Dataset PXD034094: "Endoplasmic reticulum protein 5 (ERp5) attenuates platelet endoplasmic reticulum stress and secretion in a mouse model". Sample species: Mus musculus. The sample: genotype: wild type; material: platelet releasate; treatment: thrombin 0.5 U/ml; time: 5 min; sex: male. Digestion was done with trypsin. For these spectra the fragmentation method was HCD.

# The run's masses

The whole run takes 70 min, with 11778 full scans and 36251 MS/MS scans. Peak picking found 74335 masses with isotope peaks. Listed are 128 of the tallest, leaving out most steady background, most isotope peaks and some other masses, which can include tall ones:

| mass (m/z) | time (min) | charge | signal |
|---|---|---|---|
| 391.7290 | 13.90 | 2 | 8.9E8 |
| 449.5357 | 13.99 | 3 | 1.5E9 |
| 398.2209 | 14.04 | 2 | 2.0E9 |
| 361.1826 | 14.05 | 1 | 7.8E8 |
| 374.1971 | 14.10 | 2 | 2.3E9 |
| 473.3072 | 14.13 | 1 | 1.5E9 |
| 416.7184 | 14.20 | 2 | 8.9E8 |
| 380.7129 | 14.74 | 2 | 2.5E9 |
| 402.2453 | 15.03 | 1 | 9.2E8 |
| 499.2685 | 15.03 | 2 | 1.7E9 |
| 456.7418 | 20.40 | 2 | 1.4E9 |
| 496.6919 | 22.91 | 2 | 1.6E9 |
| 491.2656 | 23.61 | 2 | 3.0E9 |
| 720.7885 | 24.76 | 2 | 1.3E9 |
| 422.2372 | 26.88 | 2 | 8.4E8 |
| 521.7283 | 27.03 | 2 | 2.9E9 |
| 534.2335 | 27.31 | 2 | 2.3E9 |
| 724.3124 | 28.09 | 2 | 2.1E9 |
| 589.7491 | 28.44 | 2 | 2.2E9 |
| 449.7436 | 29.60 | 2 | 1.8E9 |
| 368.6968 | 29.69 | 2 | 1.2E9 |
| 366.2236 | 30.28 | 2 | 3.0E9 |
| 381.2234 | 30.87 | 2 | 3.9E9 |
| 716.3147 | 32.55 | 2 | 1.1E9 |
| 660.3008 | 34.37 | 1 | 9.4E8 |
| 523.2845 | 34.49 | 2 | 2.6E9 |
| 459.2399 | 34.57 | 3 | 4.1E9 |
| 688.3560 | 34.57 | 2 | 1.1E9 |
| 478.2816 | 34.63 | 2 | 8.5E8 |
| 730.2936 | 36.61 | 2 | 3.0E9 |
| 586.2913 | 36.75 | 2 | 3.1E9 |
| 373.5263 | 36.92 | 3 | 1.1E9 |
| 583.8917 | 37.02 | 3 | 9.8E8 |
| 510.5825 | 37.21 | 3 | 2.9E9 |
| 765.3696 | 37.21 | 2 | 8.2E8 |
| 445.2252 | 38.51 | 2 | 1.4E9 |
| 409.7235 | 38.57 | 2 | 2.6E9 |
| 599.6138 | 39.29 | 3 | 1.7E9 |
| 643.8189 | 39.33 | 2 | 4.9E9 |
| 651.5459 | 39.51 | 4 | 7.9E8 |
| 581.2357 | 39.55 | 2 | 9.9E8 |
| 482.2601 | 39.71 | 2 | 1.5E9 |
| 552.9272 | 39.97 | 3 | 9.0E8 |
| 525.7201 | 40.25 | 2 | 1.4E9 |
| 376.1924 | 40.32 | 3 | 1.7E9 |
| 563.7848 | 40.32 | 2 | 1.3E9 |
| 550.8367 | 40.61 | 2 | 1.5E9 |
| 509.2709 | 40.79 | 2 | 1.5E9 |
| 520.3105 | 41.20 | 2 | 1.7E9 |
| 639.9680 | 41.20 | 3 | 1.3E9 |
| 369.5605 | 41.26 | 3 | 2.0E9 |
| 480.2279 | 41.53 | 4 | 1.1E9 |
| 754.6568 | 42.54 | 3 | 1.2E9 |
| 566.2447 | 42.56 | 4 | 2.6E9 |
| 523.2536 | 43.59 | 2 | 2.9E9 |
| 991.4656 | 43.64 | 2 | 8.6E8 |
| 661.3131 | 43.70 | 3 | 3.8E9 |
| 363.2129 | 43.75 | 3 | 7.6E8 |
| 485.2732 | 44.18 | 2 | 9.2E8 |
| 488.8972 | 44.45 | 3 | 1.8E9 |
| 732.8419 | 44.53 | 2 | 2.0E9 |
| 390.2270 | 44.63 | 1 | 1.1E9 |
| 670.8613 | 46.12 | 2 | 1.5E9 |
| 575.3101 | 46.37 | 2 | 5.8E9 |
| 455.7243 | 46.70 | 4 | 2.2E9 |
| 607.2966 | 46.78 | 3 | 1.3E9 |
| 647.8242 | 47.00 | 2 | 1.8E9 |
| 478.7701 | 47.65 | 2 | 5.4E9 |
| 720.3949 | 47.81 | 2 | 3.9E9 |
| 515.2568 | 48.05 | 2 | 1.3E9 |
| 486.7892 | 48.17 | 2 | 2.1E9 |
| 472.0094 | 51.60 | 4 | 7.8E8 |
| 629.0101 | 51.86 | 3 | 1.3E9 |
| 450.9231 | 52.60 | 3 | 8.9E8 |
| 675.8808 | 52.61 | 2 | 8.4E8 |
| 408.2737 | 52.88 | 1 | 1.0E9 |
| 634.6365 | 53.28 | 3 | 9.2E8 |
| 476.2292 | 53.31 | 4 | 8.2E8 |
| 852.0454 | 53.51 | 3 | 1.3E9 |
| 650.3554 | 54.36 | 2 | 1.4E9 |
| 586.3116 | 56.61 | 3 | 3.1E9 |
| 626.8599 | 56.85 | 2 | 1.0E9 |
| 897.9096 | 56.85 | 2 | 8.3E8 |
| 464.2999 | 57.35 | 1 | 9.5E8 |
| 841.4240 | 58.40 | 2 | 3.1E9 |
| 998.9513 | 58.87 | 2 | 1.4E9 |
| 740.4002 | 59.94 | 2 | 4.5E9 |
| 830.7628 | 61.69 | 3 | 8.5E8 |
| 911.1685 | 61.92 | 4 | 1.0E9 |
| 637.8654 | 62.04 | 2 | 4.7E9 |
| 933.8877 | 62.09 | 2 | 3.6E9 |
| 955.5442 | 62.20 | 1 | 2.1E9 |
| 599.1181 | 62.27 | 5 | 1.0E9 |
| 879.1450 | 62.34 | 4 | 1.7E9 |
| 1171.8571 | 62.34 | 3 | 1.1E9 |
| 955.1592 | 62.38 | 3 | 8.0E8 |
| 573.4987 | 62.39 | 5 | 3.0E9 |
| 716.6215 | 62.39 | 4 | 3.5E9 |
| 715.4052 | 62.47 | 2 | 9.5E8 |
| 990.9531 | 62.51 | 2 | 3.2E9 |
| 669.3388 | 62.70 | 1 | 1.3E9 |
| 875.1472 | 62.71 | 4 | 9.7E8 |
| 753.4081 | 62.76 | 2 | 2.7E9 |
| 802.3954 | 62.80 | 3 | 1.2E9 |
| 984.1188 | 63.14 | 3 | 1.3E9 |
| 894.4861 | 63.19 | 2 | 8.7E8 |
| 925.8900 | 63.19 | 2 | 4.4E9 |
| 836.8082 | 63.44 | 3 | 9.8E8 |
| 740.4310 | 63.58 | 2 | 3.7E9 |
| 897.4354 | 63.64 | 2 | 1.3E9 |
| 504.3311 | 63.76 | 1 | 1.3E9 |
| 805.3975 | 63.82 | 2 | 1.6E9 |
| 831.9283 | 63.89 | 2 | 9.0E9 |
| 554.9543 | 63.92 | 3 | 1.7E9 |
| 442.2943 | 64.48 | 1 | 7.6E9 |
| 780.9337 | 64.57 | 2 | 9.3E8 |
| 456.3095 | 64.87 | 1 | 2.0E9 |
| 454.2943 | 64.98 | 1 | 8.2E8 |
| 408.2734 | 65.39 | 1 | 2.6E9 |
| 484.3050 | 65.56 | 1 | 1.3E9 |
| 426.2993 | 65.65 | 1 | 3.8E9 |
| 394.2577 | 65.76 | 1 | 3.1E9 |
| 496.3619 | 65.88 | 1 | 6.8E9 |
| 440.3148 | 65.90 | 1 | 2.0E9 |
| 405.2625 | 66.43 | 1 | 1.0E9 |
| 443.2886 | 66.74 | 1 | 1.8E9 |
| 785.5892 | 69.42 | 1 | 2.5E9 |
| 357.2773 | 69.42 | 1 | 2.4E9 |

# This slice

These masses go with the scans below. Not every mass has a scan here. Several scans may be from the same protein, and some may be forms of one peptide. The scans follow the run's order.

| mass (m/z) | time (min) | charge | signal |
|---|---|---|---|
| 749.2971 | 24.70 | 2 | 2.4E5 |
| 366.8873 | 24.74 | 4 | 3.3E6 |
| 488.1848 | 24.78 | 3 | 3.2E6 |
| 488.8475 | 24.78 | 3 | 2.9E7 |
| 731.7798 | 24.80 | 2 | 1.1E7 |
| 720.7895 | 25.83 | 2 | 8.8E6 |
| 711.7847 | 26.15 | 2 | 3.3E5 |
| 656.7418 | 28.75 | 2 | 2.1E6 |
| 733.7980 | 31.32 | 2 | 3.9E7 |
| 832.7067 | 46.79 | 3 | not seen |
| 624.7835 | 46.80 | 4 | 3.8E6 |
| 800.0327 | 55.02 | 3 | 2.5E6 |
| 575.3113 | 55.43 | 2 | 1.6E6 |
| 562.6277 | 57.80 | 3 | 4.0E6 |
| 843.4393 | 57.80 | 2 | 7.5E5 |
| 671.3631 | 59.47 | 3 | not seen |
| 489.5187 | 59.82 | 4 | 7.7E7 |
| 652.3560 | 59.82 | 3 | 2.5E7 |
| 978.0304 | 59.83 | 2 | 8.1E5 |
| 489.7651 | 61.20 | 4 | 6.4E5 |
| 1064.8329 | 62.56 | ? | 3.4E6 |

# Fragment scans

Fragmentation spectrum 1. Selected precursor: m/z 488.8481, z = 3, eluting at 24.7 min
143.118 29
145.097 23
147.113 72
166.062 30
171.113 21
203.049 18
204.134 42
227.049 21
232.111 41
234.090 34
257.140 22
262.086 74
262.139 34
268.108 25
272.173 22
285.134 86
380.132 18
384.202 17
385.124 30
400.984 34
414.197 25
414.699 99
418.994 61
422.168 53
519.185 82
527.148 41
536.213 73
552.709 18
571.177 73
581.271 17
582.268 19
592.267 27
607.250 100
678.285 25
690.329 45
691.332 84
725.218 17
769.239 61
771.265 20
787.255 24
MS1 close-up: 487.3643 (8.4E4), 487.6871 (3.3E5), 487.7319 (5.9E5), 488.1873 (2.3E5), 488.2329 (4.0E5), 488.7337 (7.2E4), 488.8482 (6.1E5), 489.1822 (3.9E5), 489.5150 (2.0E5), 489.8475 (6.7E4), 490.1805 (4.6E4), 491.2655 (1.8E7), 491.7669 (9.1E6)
First choice: TC(cam)VADESAANC(cam)DK with an aluminium ion in place of three protons (+23.958 Da); the site is not settled (probable)
What each peak is: 147.113 y1, 262.139 y2, 422.168 y3, 536.213 y4, 607.250 y5, 678.285 y6, 262.086 b2, 571.177 b5, 787.255 b7, 519.185 y4-NH3, 769.239 b7-H2O, 234.090 a2, 143.118 internal VA-CO, 171.113 internal VA

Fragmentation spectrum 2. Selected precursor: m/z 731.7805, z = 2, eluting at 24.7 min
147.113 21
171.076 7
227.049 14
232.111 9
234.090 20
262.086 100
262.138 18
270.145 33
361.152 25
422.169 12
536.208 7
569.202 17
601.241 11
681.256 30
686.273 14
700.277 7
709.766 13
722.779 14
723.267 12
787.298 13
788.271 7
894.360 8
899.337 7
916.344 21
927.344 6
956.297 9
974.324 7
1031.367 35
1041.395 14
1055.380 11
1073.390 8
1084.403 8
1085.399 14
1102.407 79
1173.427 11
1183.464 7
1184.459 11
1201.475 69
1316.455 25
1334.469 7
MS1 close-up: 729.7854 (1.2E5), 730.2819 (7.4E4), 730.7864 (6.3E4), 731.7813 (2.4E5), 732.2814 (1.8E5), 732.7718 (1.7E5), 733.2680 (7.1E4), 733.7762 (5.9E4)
Against scan 1, the neutral mass is about 1.98 Da lighter. The peaks in common include scan 1's b2, y1, y2, y3 and y4. Moved by the same mass: that scan's b5 to 569.202.
First choice: TC(cam)VADESAANC(cam)DK with a sodium ion in place of a proton (+21.982 Da); the site is not settled (probable)
What each peak is: 147.113 y1, 262.138 y2, 422.169 y3, 536.208 y4, 894.360 y8, 1031.367 y9, 1102.407 y10, 1201.475 y11, 601.241 y11^2, 681.256 y12^2, 262.086 b2, 361.152 b3, 569.202 b5, 927.344 b9, 1041.395 b10, 1316.455 b12, 1084.403 y10-H2O, 1183.464 y11-H2O, 1184.459 y11-NH3, 234.090 a2, 722.779 parent-H2O^2, 723.267 parent-NH3^2

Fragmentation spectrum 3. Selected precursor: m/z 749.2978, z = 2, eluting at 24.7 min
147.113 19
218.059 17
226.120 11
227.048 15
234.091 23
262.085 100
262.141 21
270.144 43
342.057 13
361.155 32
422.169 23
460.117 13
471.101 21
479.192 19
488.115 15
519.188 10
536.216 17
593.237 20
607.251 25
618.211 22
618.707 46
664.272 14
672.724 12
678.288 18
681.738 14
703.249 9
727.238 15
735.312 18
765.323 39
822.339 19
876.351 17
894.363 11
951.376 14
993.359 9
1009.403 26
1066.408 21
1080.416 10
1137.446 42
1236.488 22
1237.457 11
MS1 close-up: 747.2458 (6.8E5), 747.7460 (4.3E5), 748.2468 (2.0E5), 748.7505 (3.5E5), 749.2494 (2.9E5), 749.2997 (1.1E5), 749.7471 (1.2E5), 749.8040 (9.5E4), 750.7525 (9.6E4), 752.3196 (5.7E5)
Against scan 1, this peptide measures about 33.06 Da heavier. The peaks in common include that scan's b2, y1, y2, y3, y4, y5 and y6.
First choice: TC(cam)VAD(cam)ESAANC(cam)DK (likely); alternatively TC(cam)VADE(cam)SAANC(cam)DK (unlikely)
The doubt is over which residue is modified.
What each peak is for the first candidate: 147.113 y1, 262.141 y2, 422.169 y3, 536.216 y4, 607.251 y5, 678.288 y6, 765.323 y7, 894.363 y8, 1066.408 y9, 1137.446 y10, 262.085 b2, 361.155 b3, 519.188 y4-NH3, 876.351 y8-H2O, 234.091 a2

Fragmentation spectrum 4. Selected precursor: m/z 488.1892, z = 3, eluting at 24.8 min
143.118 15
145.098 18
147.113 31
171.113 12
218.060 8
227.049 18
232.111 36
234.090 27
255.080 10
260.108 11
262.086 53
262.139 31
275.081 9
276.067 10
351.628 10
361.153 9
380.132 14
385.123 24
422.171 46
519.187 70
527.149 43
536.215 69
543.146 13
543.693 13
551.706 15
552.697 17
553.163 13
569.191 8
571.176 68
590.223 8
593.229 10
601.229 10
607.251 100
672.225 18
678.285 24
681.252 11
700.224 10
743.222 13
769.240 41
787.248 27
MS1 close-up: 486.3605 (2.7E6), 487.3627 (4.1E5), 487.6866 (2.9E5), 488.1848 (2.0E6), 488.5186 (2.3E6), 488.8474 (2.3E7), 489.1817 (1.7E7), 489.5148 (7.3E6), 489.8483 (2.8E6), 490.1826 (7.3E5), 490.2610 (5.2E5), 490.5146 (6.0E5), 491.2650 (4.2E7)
Same neutral mass as scan 2, at another charge and at about the same time. Recurring here: that scan's b2, b3, b5, y1, y2, y3, y4 and y12^2.
First choice: TC(cam)VADESAANC(cam)DK with a sodium ion in place of a proton (+21.982 Da) (unlocalised) (probable)
What each peak is: 147.113 y1, 262.139 y2, 422.171 y3, 536.215 y4, 607.251 y5, 678.285 y6, 551.706 y10^2, 681.252 y12^2, 262.086 b2, 361.153 b3, 569.191 b5, 519.187 y4-NH3, 590.223 y5-NH3, 234.090 a2, 143.118 internal VA-CO, 171.113 internal VA, 232.111 internal C(cam)V-CO, 260.108 internal C(cam)V, 275.081 internal NC(cam)

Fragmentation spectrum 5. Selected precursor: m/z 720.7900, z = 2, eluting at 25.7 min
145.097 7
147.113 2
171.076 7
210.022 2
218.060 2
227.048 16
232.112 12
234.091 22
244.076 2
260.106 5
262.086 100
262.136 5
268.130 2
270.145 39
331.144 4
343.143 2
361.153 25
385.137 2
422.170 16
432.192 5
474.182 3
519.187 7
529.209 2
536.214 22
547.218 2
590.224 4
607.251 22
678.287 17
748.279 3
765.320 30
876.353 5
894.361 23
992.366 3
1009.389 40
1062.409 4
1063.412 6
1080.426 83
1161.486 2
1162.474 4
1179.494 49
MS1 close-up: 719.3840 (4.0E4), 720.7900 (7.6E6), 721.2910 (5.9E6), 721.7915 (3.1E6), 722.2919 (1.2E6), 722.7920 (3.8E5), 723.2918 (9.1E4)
Relative to scan 4, this peptide measures about 21.98 Da lighter. Recurring here: that scan's b2, b3, y1, y3, y4, y5 and y6. Moved by the same mass: scan 4's b5 to 547.218.
First choice: TC(cam)VADESAANC(cam)DK (confident)
What each peak is: 147.113 y1, 422.170 y3, 536.214 y4, 607.251 y5, 678.287 y6, 765.320 y7, 894.361 y8, 1009.389 y9, 1080.426 y10, 1179.494 y11, 262.086 b2, 361.153 b3, 432.192 b4, 547.218 b5, 519.187 y4-NH3, 590.224 y5-NH3, 876.353 y8-H2O, 992.366 y9-NH3, 1062.409 y10-H2O, 1161.486 y11-H2O, 1162.474 y11-NH3, 244.076 b2-H2O, 343.143 b3-H2O, 529.209 b5-H2O, 234.091 a2, 232.112 internal C(cam)V-CO, 260.106 internal C(cam)V, 331.144 internal C(cam)VA

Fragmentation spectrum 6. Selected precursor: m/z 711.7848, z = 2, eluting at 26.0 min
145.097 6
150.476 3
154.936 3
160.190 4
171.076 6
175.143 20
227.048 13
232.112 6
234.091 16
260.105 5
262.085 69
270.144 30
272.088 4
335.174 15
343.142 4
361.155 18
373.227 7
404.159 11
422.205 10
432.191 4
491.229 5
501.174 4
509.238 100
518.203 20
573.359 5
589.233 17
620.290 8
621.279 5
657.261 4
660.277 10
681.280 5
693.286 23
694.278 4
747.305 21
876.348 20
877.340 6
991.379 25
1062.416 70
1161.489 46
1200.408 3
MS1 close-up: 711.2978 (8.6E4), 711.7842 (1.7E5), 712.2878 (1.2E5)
Compared with scan 5, the neutral mass is about 18.01 Da lighter. Recurring here: scan 5's b2, b3 and b4. Moved by the same mass: scan 5's y3 to 404.159, y4 to 518.203, y5 to 589.233, y6 to 660.277, y7 to 747.305.
First choice: TC(cam)VADESAANC(cam)D(-h2o)K (probable)
What each peak is: 404.159 y3, 518.203 y4, 589.233 y5, 660.277 y6, 747.305 y7, 876.348 y8, 991.379 y9, 1062.416 y10, 1161.489 y11, 262.085 b2, 361.155 b3, 432.191 b4, 501.174 y4-NH3, 343.142 b3-H2O, 234.091 a2, 232.112 internal C(cam)V-CO, 260.105 internal C(cam)V

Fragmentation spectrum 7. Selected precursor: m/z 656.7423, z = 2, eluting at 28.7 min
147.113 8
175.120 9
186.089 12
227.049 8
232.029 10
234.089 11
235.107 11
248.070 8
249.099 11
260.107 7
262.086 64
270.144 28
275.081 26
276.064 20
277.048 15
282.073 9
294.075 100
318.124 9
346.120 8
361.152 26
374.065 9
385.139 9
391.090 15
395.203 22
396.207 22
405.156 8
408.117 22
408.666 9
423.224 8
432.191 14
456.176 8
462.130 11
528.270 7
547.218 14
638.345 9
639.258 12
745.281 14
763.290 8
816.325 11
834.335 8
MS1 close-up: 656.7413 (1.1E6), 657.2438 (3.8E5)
Compared with scan 5, the neutral mass is about 128.10 Da lighter. Shared peaks include that scan's b2, b3, b4 and b5. Shifted by that mass: scan 5's y3 to 294.075 (y2 here), y4 to 408.117 (y3 here).
First choice: TC(cam)VADESAANC(cam)D (confident)
What each peak is: 294.075 y2, 408.117 y3, 262.086 b2, 361.152 b3, 432.191 b4, 547.218 b5, 763.290 b7, 834.335 b8, 276.064 y2-H2O, 391.090 y3-NH3, 462.130 y4-NH3, 745.281 b7-H2O, 816.325 b8-H2O, 234.089 a2, 186.089 internal AN, 260.107 internal C(cam)V, 275.081 internal NC(cam), 346.120 internal ANC(cam)

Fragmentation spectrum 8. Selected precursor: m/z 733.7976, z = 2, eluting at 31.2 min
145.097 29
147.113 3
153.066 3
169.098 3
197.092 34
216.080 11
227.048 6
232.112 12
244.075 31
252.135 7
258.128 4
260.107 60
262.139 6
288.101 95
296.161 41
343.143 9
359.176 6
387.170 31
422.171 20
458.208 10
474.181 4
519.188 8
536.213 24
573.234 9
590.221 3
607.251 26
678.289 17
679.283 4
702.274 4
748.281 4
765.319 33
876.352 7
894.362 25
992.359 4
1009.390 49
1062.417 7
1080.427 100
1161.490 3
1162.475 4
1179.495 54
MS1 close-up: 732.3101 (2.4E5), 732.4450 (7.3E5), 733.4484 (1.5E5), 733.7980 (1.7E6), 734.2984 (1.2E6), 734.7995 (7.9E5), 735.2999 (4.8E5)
Compared with scan 5, the neutral mass is about 26.02 Da heavier. Recurring here: that scan's y4, y5, y6, y7, y8, y9, y10 and y11. Shifted by that mass: that scan's b2 to 288.101, b3 to 387.170, b4 to 458.208, b5 to 573.234.
First choice: (+26)-TC(cam)VADESAANC(cam)DK (likely)
What each peak is: 147.113 y1, 262.139 y2, 422.171 y3, 536.213 y4, 607.251 y5, 678.289 y6, 765.319 y7, 894.362 y8, 1009.390 y9, 1080.427 y10, 1179.495 y11, 288.101 b2, 387.170 b3, 458.208 b4, 573.234 b5, 702.274 b6, 519.188 y4-NH3, 590.221 y5-NH3, 876.352 y8-H2O, 992.359 y9-NH3, 1062.417 y10-H2O, 1161.490 y11-H2O, 1162.475 y11-NH3, 260.107 a2, 359.176 a3

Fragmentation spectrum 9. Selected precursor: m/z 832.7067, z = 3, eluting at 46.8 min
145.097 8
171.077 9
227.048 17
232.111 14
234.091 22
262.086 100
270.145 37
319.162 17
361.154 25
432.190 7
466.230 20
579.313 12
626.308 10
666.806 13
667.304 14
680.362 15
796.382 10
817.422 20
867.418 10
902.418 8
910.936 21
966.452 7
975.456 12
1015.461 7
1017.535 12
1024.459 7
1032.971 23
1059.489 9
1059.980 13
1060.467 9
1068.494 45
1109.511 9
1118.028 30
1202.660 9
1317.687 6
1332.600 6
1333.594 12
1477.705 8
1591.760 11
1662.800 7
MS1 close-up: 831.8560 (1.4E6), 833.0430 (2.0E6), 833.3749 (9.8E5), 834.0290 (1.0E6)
Compared with scan 5, this peptide measures about 1055.53 Da heavier. Recurring here: scan 5's b2, b3 and b4. Shifted by that mass: scan 5's y1 to 1202.660 (y10 here), y3 to 1477.705 (y12 here), y4 to 1591.760 (y13 here), y5 to 1662.800 (y14 here).
First choice: TC(cam)VADESAANC(cam)DK(cam)SLHTLFGDK (probable)
What each peak is: 319.162 y3, 466.230 y4, 579.313 y5, 680.362 y6, 817.422 y7, 1017.535 y9, 1202.660 y10, 1317.687 y11, 1477.705 y12, 1591.760 y13, 796.382 y13^2, 1662.800 y14, 867.418 y15^2, 910.936 y16^2, 975.456 y17^2, 1032.971 y18^2, 1068.494 y19^2, 1118.028 y20^2, 262.086 b2, 361.154 b3, 432.190 b4, 902.418 y16-NH3^2, 966.452 y17-H2O^2, 1024.459 y18-NH3^2, 1059.489 y19-H2O^2, 1059.980 y19-NH3^2, 1109.511 y20-NH3^2, 234.091 a2

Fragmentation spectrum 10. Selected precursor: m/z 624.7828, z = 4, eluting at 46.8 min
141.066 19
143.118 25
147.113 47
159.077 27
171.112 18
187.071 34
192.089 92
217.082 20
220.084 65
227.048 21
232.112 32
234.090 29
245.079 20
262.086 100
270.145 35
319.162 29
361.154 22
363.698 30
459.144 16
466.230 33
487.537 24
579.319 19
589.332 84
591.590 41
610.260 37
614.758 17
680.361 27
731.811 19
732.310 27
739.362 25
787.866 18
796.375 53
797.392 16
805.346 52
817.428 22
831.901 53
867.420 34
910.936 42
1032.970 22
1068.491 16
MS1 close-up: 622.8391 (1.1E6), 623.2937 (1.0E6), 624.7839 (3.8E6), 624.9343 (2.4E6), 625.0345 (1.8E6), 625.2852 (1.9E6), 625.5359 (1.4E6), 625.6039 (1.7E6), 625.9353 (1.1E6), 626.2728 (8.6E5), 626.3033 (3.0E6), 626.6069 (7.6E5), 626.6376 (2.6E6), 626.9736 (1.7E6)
First choice: TC(cam)VADESAANC(cam)DK(cam)SLHTLFGDK (possible); alternatively TC(cam)VADESAANC(cam)D(cam)KSLHTLFGDK (unlikely); alternatively TC(cam)VADESAANC(cam)DKSLH(cam)TLFGDK (unlikely)
The doubt is over which residue is modified.
What each peak is for the first candidate: 147.113 y1, 319.162 y3, 466.230 y4, 579.319 y5, 680.361 y6, 817.428 y7, 739.362 y12^2, 796.375 y13^2, 831.901 y14^2, 867.420 y15^2, 910.936 y16^2, 1032.970 y18^2, 1068.491 y19^2, 262.086 b2, 361.154 b3, 787.866 y13-NH3^2, 234.090 a2, 141.066 internal SA-H2O, 143.118 internal VA-CO, 159.077 internal SA, 171.112 internal VA, 187.071 internal AD, 217.082 internal ES, 245.079 internal DE

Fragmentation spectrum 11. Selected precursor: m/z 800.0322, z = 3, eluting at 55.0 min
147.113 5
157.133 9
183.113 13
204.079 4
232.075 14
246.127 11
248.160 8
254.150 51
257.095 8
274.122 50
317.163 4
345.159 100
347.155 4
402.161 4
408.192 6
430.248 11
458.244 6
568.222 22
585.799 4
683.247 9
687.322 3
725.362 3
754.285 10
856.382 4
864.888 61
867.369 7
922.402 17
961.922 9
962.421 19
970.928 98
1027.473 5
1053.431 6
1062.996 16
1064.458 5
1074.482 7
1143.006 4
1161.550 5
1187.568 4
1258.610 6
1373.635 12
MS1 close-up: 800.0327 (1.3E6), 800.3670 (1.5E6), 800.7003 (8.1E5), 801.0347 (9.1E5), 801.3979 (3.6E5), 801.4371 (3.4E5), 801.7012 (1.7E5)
First choice: LC(cam)AIPN(deam)LRENYGELADC(cam)C(cam)TK (probable)
What each peak is: 147.113 y1, 248.160 y2, 408.192 y3, 568.222 y4, 683.247 y5, 754.285 y6, 867.369 y7, 1053.431 y9, 864.888 y14^2, 922.402 y15^2, 970.928 y16^2, 1027.473 y17^2, 1062.996 y18^2, 1143.006 y19^2, 274.122 b2, 345.159 b3, 458.244 b4, 856.382 y14-NH3^2, 961.922 y16-H2O^2, 962.421 y16-NH3^2, 246.127 a2, 317.163 a3, 430.248 a4, 204.079 internal C(cam)A-CO, 232.075 internal C(cam)A, 725.362 internal PN(deam)LREN

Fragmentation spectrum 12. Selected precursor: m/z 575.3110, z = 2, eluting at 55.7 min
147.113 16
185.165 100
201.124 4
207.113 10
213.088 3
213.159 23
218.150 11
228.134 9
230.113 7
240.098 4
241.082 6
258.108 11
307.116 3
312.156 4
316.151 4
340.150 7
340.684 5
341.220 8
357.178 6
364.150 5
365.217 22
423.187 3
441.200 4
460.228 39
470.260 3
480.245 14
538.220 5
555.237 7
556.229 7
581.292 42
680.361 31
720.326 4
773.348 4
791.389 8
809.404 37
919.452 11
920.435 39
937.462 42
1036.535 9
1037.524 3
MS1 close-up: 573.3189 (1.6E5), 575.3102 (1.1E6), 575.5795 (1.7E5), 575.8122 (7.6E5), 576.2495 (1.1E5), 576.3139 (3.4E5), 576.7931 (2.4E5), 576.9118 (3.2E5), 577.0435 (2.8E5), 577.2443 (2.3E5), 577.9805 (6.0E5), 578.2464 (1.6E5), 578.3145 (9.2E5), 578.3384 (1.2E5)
First choice: LVQEVTDFAK (confident)
What each peak is: 147.113 y1, 218.150 y2, 365.217 y3, 480.245 y4, 581.292 y5, 680.361 y6, 340.684 y6^2, 809.404 y7, 937.462 y8, 1036.535 y9, 213.159 b2, 341.220 b3, 470.260 b4, 201.124 y2-NH3, 791.389 y7-H2O, 919.452 y8-H2O, 920.435 y8-NH3, 460.228 y8-H2O^2, 185.165 a2, 228.134 internal VQ, 230.113 internal QE-CO, 240.098 internal QE-H2O, 258.108 internal QE, 316.151 internal VTD, 357.178 internal VQE, 364.150 internal TDF

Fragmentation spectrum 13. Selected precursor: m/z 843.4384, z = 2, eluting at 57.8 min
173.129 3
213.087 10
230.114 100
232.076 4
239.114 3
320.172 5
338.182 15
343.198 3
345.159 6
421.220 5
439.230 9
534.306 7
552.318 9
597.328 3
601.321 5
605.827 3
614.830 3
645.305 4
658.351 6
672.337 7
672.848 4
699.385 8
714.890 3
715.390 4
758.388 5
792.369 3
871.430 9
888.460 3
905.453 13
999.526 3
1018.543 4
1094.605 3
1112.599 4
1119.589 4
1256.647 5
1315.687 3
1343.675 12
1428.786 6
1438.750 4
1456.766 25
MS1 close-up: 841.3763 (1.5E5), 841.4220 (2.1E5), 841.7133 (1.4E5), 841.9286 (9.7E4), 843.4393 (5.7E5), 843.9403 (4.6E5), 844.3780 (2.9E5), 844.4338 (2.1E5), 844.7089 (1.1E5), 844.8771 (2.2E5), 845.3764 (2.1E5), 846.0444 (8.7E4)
First choice: SLHTLFGDKLC(cam)AIPN (confident)
What each peak is: 230.114 y2, 343.198 y3, 338.182 b3, 439.230 b4, 552.318 b5, 699.385 b6, 871.430 b8, 999.526 b9, 1112.599 b10, 1343.675 b12, 672.337 b12^2, 1456.766 b13, 213.087 y2-NH3, 320.172 b3-H2O, 421.220 b4-H2O, 534.306 b5-H2O, 1094.605 b10-H2O, 1438.750 b13-H2O, 173.129 a2, 1315.687 a12, 232.076 internal C(cam)A, 239.114 internal HT, 345.159 internal LC(cam)A

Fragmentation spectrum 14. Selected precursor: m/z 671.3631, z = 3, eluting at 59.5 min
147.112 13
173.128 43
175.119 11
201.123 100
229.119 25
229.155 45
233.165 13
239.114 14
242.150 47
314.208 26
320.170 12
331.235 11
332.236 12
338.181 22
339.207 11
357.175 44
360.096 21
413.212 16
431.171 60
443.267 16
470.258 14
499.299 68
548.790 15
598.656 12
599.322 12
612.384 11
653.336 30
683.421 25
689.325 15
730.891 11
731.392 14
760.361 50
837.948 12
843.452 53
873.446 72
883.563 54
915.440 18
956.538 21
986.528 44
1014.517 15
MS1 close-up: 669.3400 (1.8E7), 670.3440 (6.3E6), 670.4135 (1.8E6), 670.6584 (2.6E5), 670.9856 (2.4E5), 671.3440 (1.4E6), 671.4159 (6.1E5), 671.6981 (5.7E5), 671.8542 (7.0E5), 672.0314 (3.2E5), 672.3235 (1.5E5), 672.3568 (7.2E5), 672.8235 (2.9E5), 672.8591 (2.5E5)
First choice: SLHTLFGDK(cam)LC(cam)AIPNLR (possible); alternatively SLHTLFGD(cam)KLC(cam)AIPNLR (unlikely)
The doubt is over which residue is modified.
What each peak is for the first candidate: 175.119 y1, 499.299 y4, 612.384 y5, 683.421 y6, 843.452 y7, 956.538 y8, 730.891 y12^2, 837.948 y14^2, 201.123 b2, 338.181 b3, 470.258 y8-NH3^2, 320.170 b3-H2O, 173.128 a2, 731.392 y12^2+i

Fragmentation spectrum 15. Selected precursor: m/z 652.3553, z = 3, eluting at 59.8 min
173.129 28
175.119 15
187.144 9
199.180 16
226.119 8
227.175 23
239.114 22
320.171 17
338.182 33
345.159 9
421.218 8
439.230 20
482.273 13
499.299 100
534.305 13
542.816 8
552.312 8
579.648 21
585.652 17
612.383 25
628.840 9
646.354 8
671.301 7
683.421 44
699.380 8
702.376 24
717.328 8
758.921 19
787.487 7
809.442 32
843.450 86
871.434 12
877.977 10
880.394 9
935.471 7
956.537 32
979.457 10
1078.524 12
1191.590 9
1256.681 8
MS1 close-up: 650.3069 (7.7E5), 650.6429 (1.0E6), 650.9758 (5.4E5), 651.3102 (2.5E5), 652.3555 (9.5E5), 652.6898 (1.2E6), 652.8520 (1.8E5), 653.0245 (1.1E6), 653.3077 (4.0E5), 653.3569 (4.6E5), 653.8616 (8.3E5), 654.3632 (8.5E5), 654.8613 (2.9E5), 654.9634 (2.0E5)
Relative to scan 13, the neutral mass is about 269.18 Da heavier. The peaks in common include scan 13's b3, b4, b5, b6 and b8. Moved by the same mass: that scan's y2 to 499.299 (y4 here), y3 to 612.383 (y5 here).
First choice: SLHTLFGDKLC(cam)AIPNLR (confident)
What each peak is: 175.119 y1, 499.299 y4, 612.383 y5, 683.421 y6, 843.450 y7, 956.537 y8, 542.816 y9^2, 1256.681 y11, 628.840 y11^2, 702.376 y12^2, 758.921 y13^2, 809.442 y14^2, 877.977 y15^2, 585.652 y15^3, 338.182 b3, 439.230 b4, 552.312 b5, 699.380 b6, 871.434 b8, 482.273 y4-NH3, 320.171 b3-H2O, 421.218 b4-H2O, 534.305 b5-H2O, 173.129 a2, 646.354 parent-H2O^3, 239.114 internal HT, 345.159 internal LC(cam)A

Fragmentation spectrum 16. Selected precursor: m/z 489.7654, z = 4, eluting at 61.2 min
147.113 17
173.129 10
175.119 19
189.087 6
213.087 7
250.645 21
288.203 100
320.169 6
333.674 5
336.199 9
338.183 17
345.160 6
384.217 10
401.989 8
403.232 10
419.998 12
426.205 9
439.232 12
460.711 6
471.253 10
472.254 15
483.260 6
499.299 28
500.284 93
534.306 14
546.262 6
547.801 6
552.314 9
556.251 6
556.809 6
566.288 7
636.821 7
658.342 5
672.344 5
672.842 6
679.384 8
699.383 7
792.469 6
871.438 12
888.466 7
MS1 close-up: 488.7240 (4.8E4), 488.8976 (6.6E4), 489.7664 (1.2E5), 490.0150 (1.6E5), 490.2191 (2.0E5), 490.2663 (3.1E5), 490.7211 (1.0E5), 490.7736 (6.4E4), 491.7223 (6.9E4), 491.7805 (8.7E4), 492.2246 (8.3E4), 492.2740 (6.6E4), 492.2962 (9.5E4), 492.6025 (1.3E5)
Against scan 15, this peptide measures about 0.99 Da heavier. Recurring here: scan 15's b3, b4, b5, b6, b8 and y1. Moved by the same mass: scan 15's y4 to 500.284.
First choice: SLHTLFGDKLC(cam)AIPN(deam)LR (confident)
What each peak is: 175.119 y1, 288.203 y2, 403.232 y3, 500.284 y4, 250.645 y4^2, 338.183 b3, 439.232 b4, 552.314 b5, 699.383 b6, 871.438 b8, 556.809 b10^2, 636.821 b11^2, 672.344 b12^2, 483.260 y4-NH3, 320.169 b3-H2O, 534.306 b5-H2O, 547.801 b10-H2O^2, 173.129 a2, 213.087 internal PN(deam), 345.160 internal LC(cam)A, 672.842 b12^2+i

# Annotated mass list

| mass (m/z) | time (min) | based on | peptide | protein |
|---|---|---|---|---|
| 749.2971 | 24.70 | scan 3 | TC(cam)VAD(cam)ESAANC(cam)DK (uncertain) | Alb, if the peptide is right |
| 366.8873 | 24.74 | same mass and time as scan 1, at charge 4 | TC(cam)VADESAANC(cam)DK + an aluminium ion in place of three protons (+23.958 Da) (site open) | Alb |
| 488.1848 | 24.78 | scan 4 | TC(cam)VADESAANC(cam)DK and a sodium ion in place of a proton (+21.982 Da), position not fixed by the fragments | Alb |
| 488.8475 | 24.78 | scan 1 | TC(cam)VADESAANC(cam)DK + an aluminium ion in place of three protons (+23.958 Da) (site open) | Alb |
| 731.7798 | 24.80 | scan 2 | TC(cam)VADESAANC(cam)DK with a sodium ion in place of a proton (+21.982 Da); the site is not settled | Alb |
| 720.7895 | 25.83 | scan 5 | TC(cam)VADESAANC(cam)DK | Alb |
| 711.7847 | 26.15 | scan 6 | TC(cam)VADESAANC(cam)D(-h2o)K | Alb |
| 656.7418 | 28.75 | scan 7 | TC(cam)VADESAANC(cam)D | Alb |
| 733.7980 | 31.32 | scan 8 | (+26)-TC(cam)VADESAANC(cam)DK (uncertain) | Alb, if the peptide is right |
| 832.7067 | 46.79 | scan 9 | TC(cam)VADESAANC(cam)DK(cam)SLHTLFGDK | Alb |
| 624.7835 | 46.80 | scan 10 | TC(cam)VADESAANC(cam)DK(cam)SLHTLFGDK (only a guess) | Alb, if the peptide is right |
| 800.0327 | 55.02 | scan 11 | LC(cam)AIPN(deam)LRENYGELADC(cam)C(cam)TK | Alb |
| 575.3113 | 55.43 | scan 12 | LVQEVTDFAK | Alb |
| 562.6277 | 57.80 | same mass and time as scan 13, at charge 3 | SLHTLFGDKLC(cam)AIPN | Alb |
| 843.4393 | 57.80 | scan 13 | SLHTLFGDKLC(cam)AIPN | Alb |
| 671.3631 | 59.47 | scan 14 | SLHTLFGDK(cam)LC(cam)AIPNLR (uncertain) | Alb, if the peptide is right |
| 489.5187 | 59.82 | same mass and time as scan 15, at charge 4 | SLHTLFGDKLC(cam)AIPNLR | Alb |
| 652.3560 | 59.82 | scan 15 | SLHTLFGDKLC(cam)AIPNLR | Alb |
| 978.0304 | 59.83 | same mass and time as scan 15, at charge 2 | SLHTLFGDKLC(cam)AIPNLR | Alb |
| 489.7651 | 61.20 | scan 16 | SLHTLFGDKLC(cam)AIPN(deam)LR | Alb |
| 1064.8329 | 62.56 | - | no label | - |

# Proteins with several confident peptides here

- Scans 1, 2, 4, 5, 6, 7, 9, 11, 12, 13, 15 and 16: 7 peptides of Albumin (Alb, P07724). These scans cover residues 66-117 of its 608 residues. Scans 3, 8, 10 and 14 may belong here too.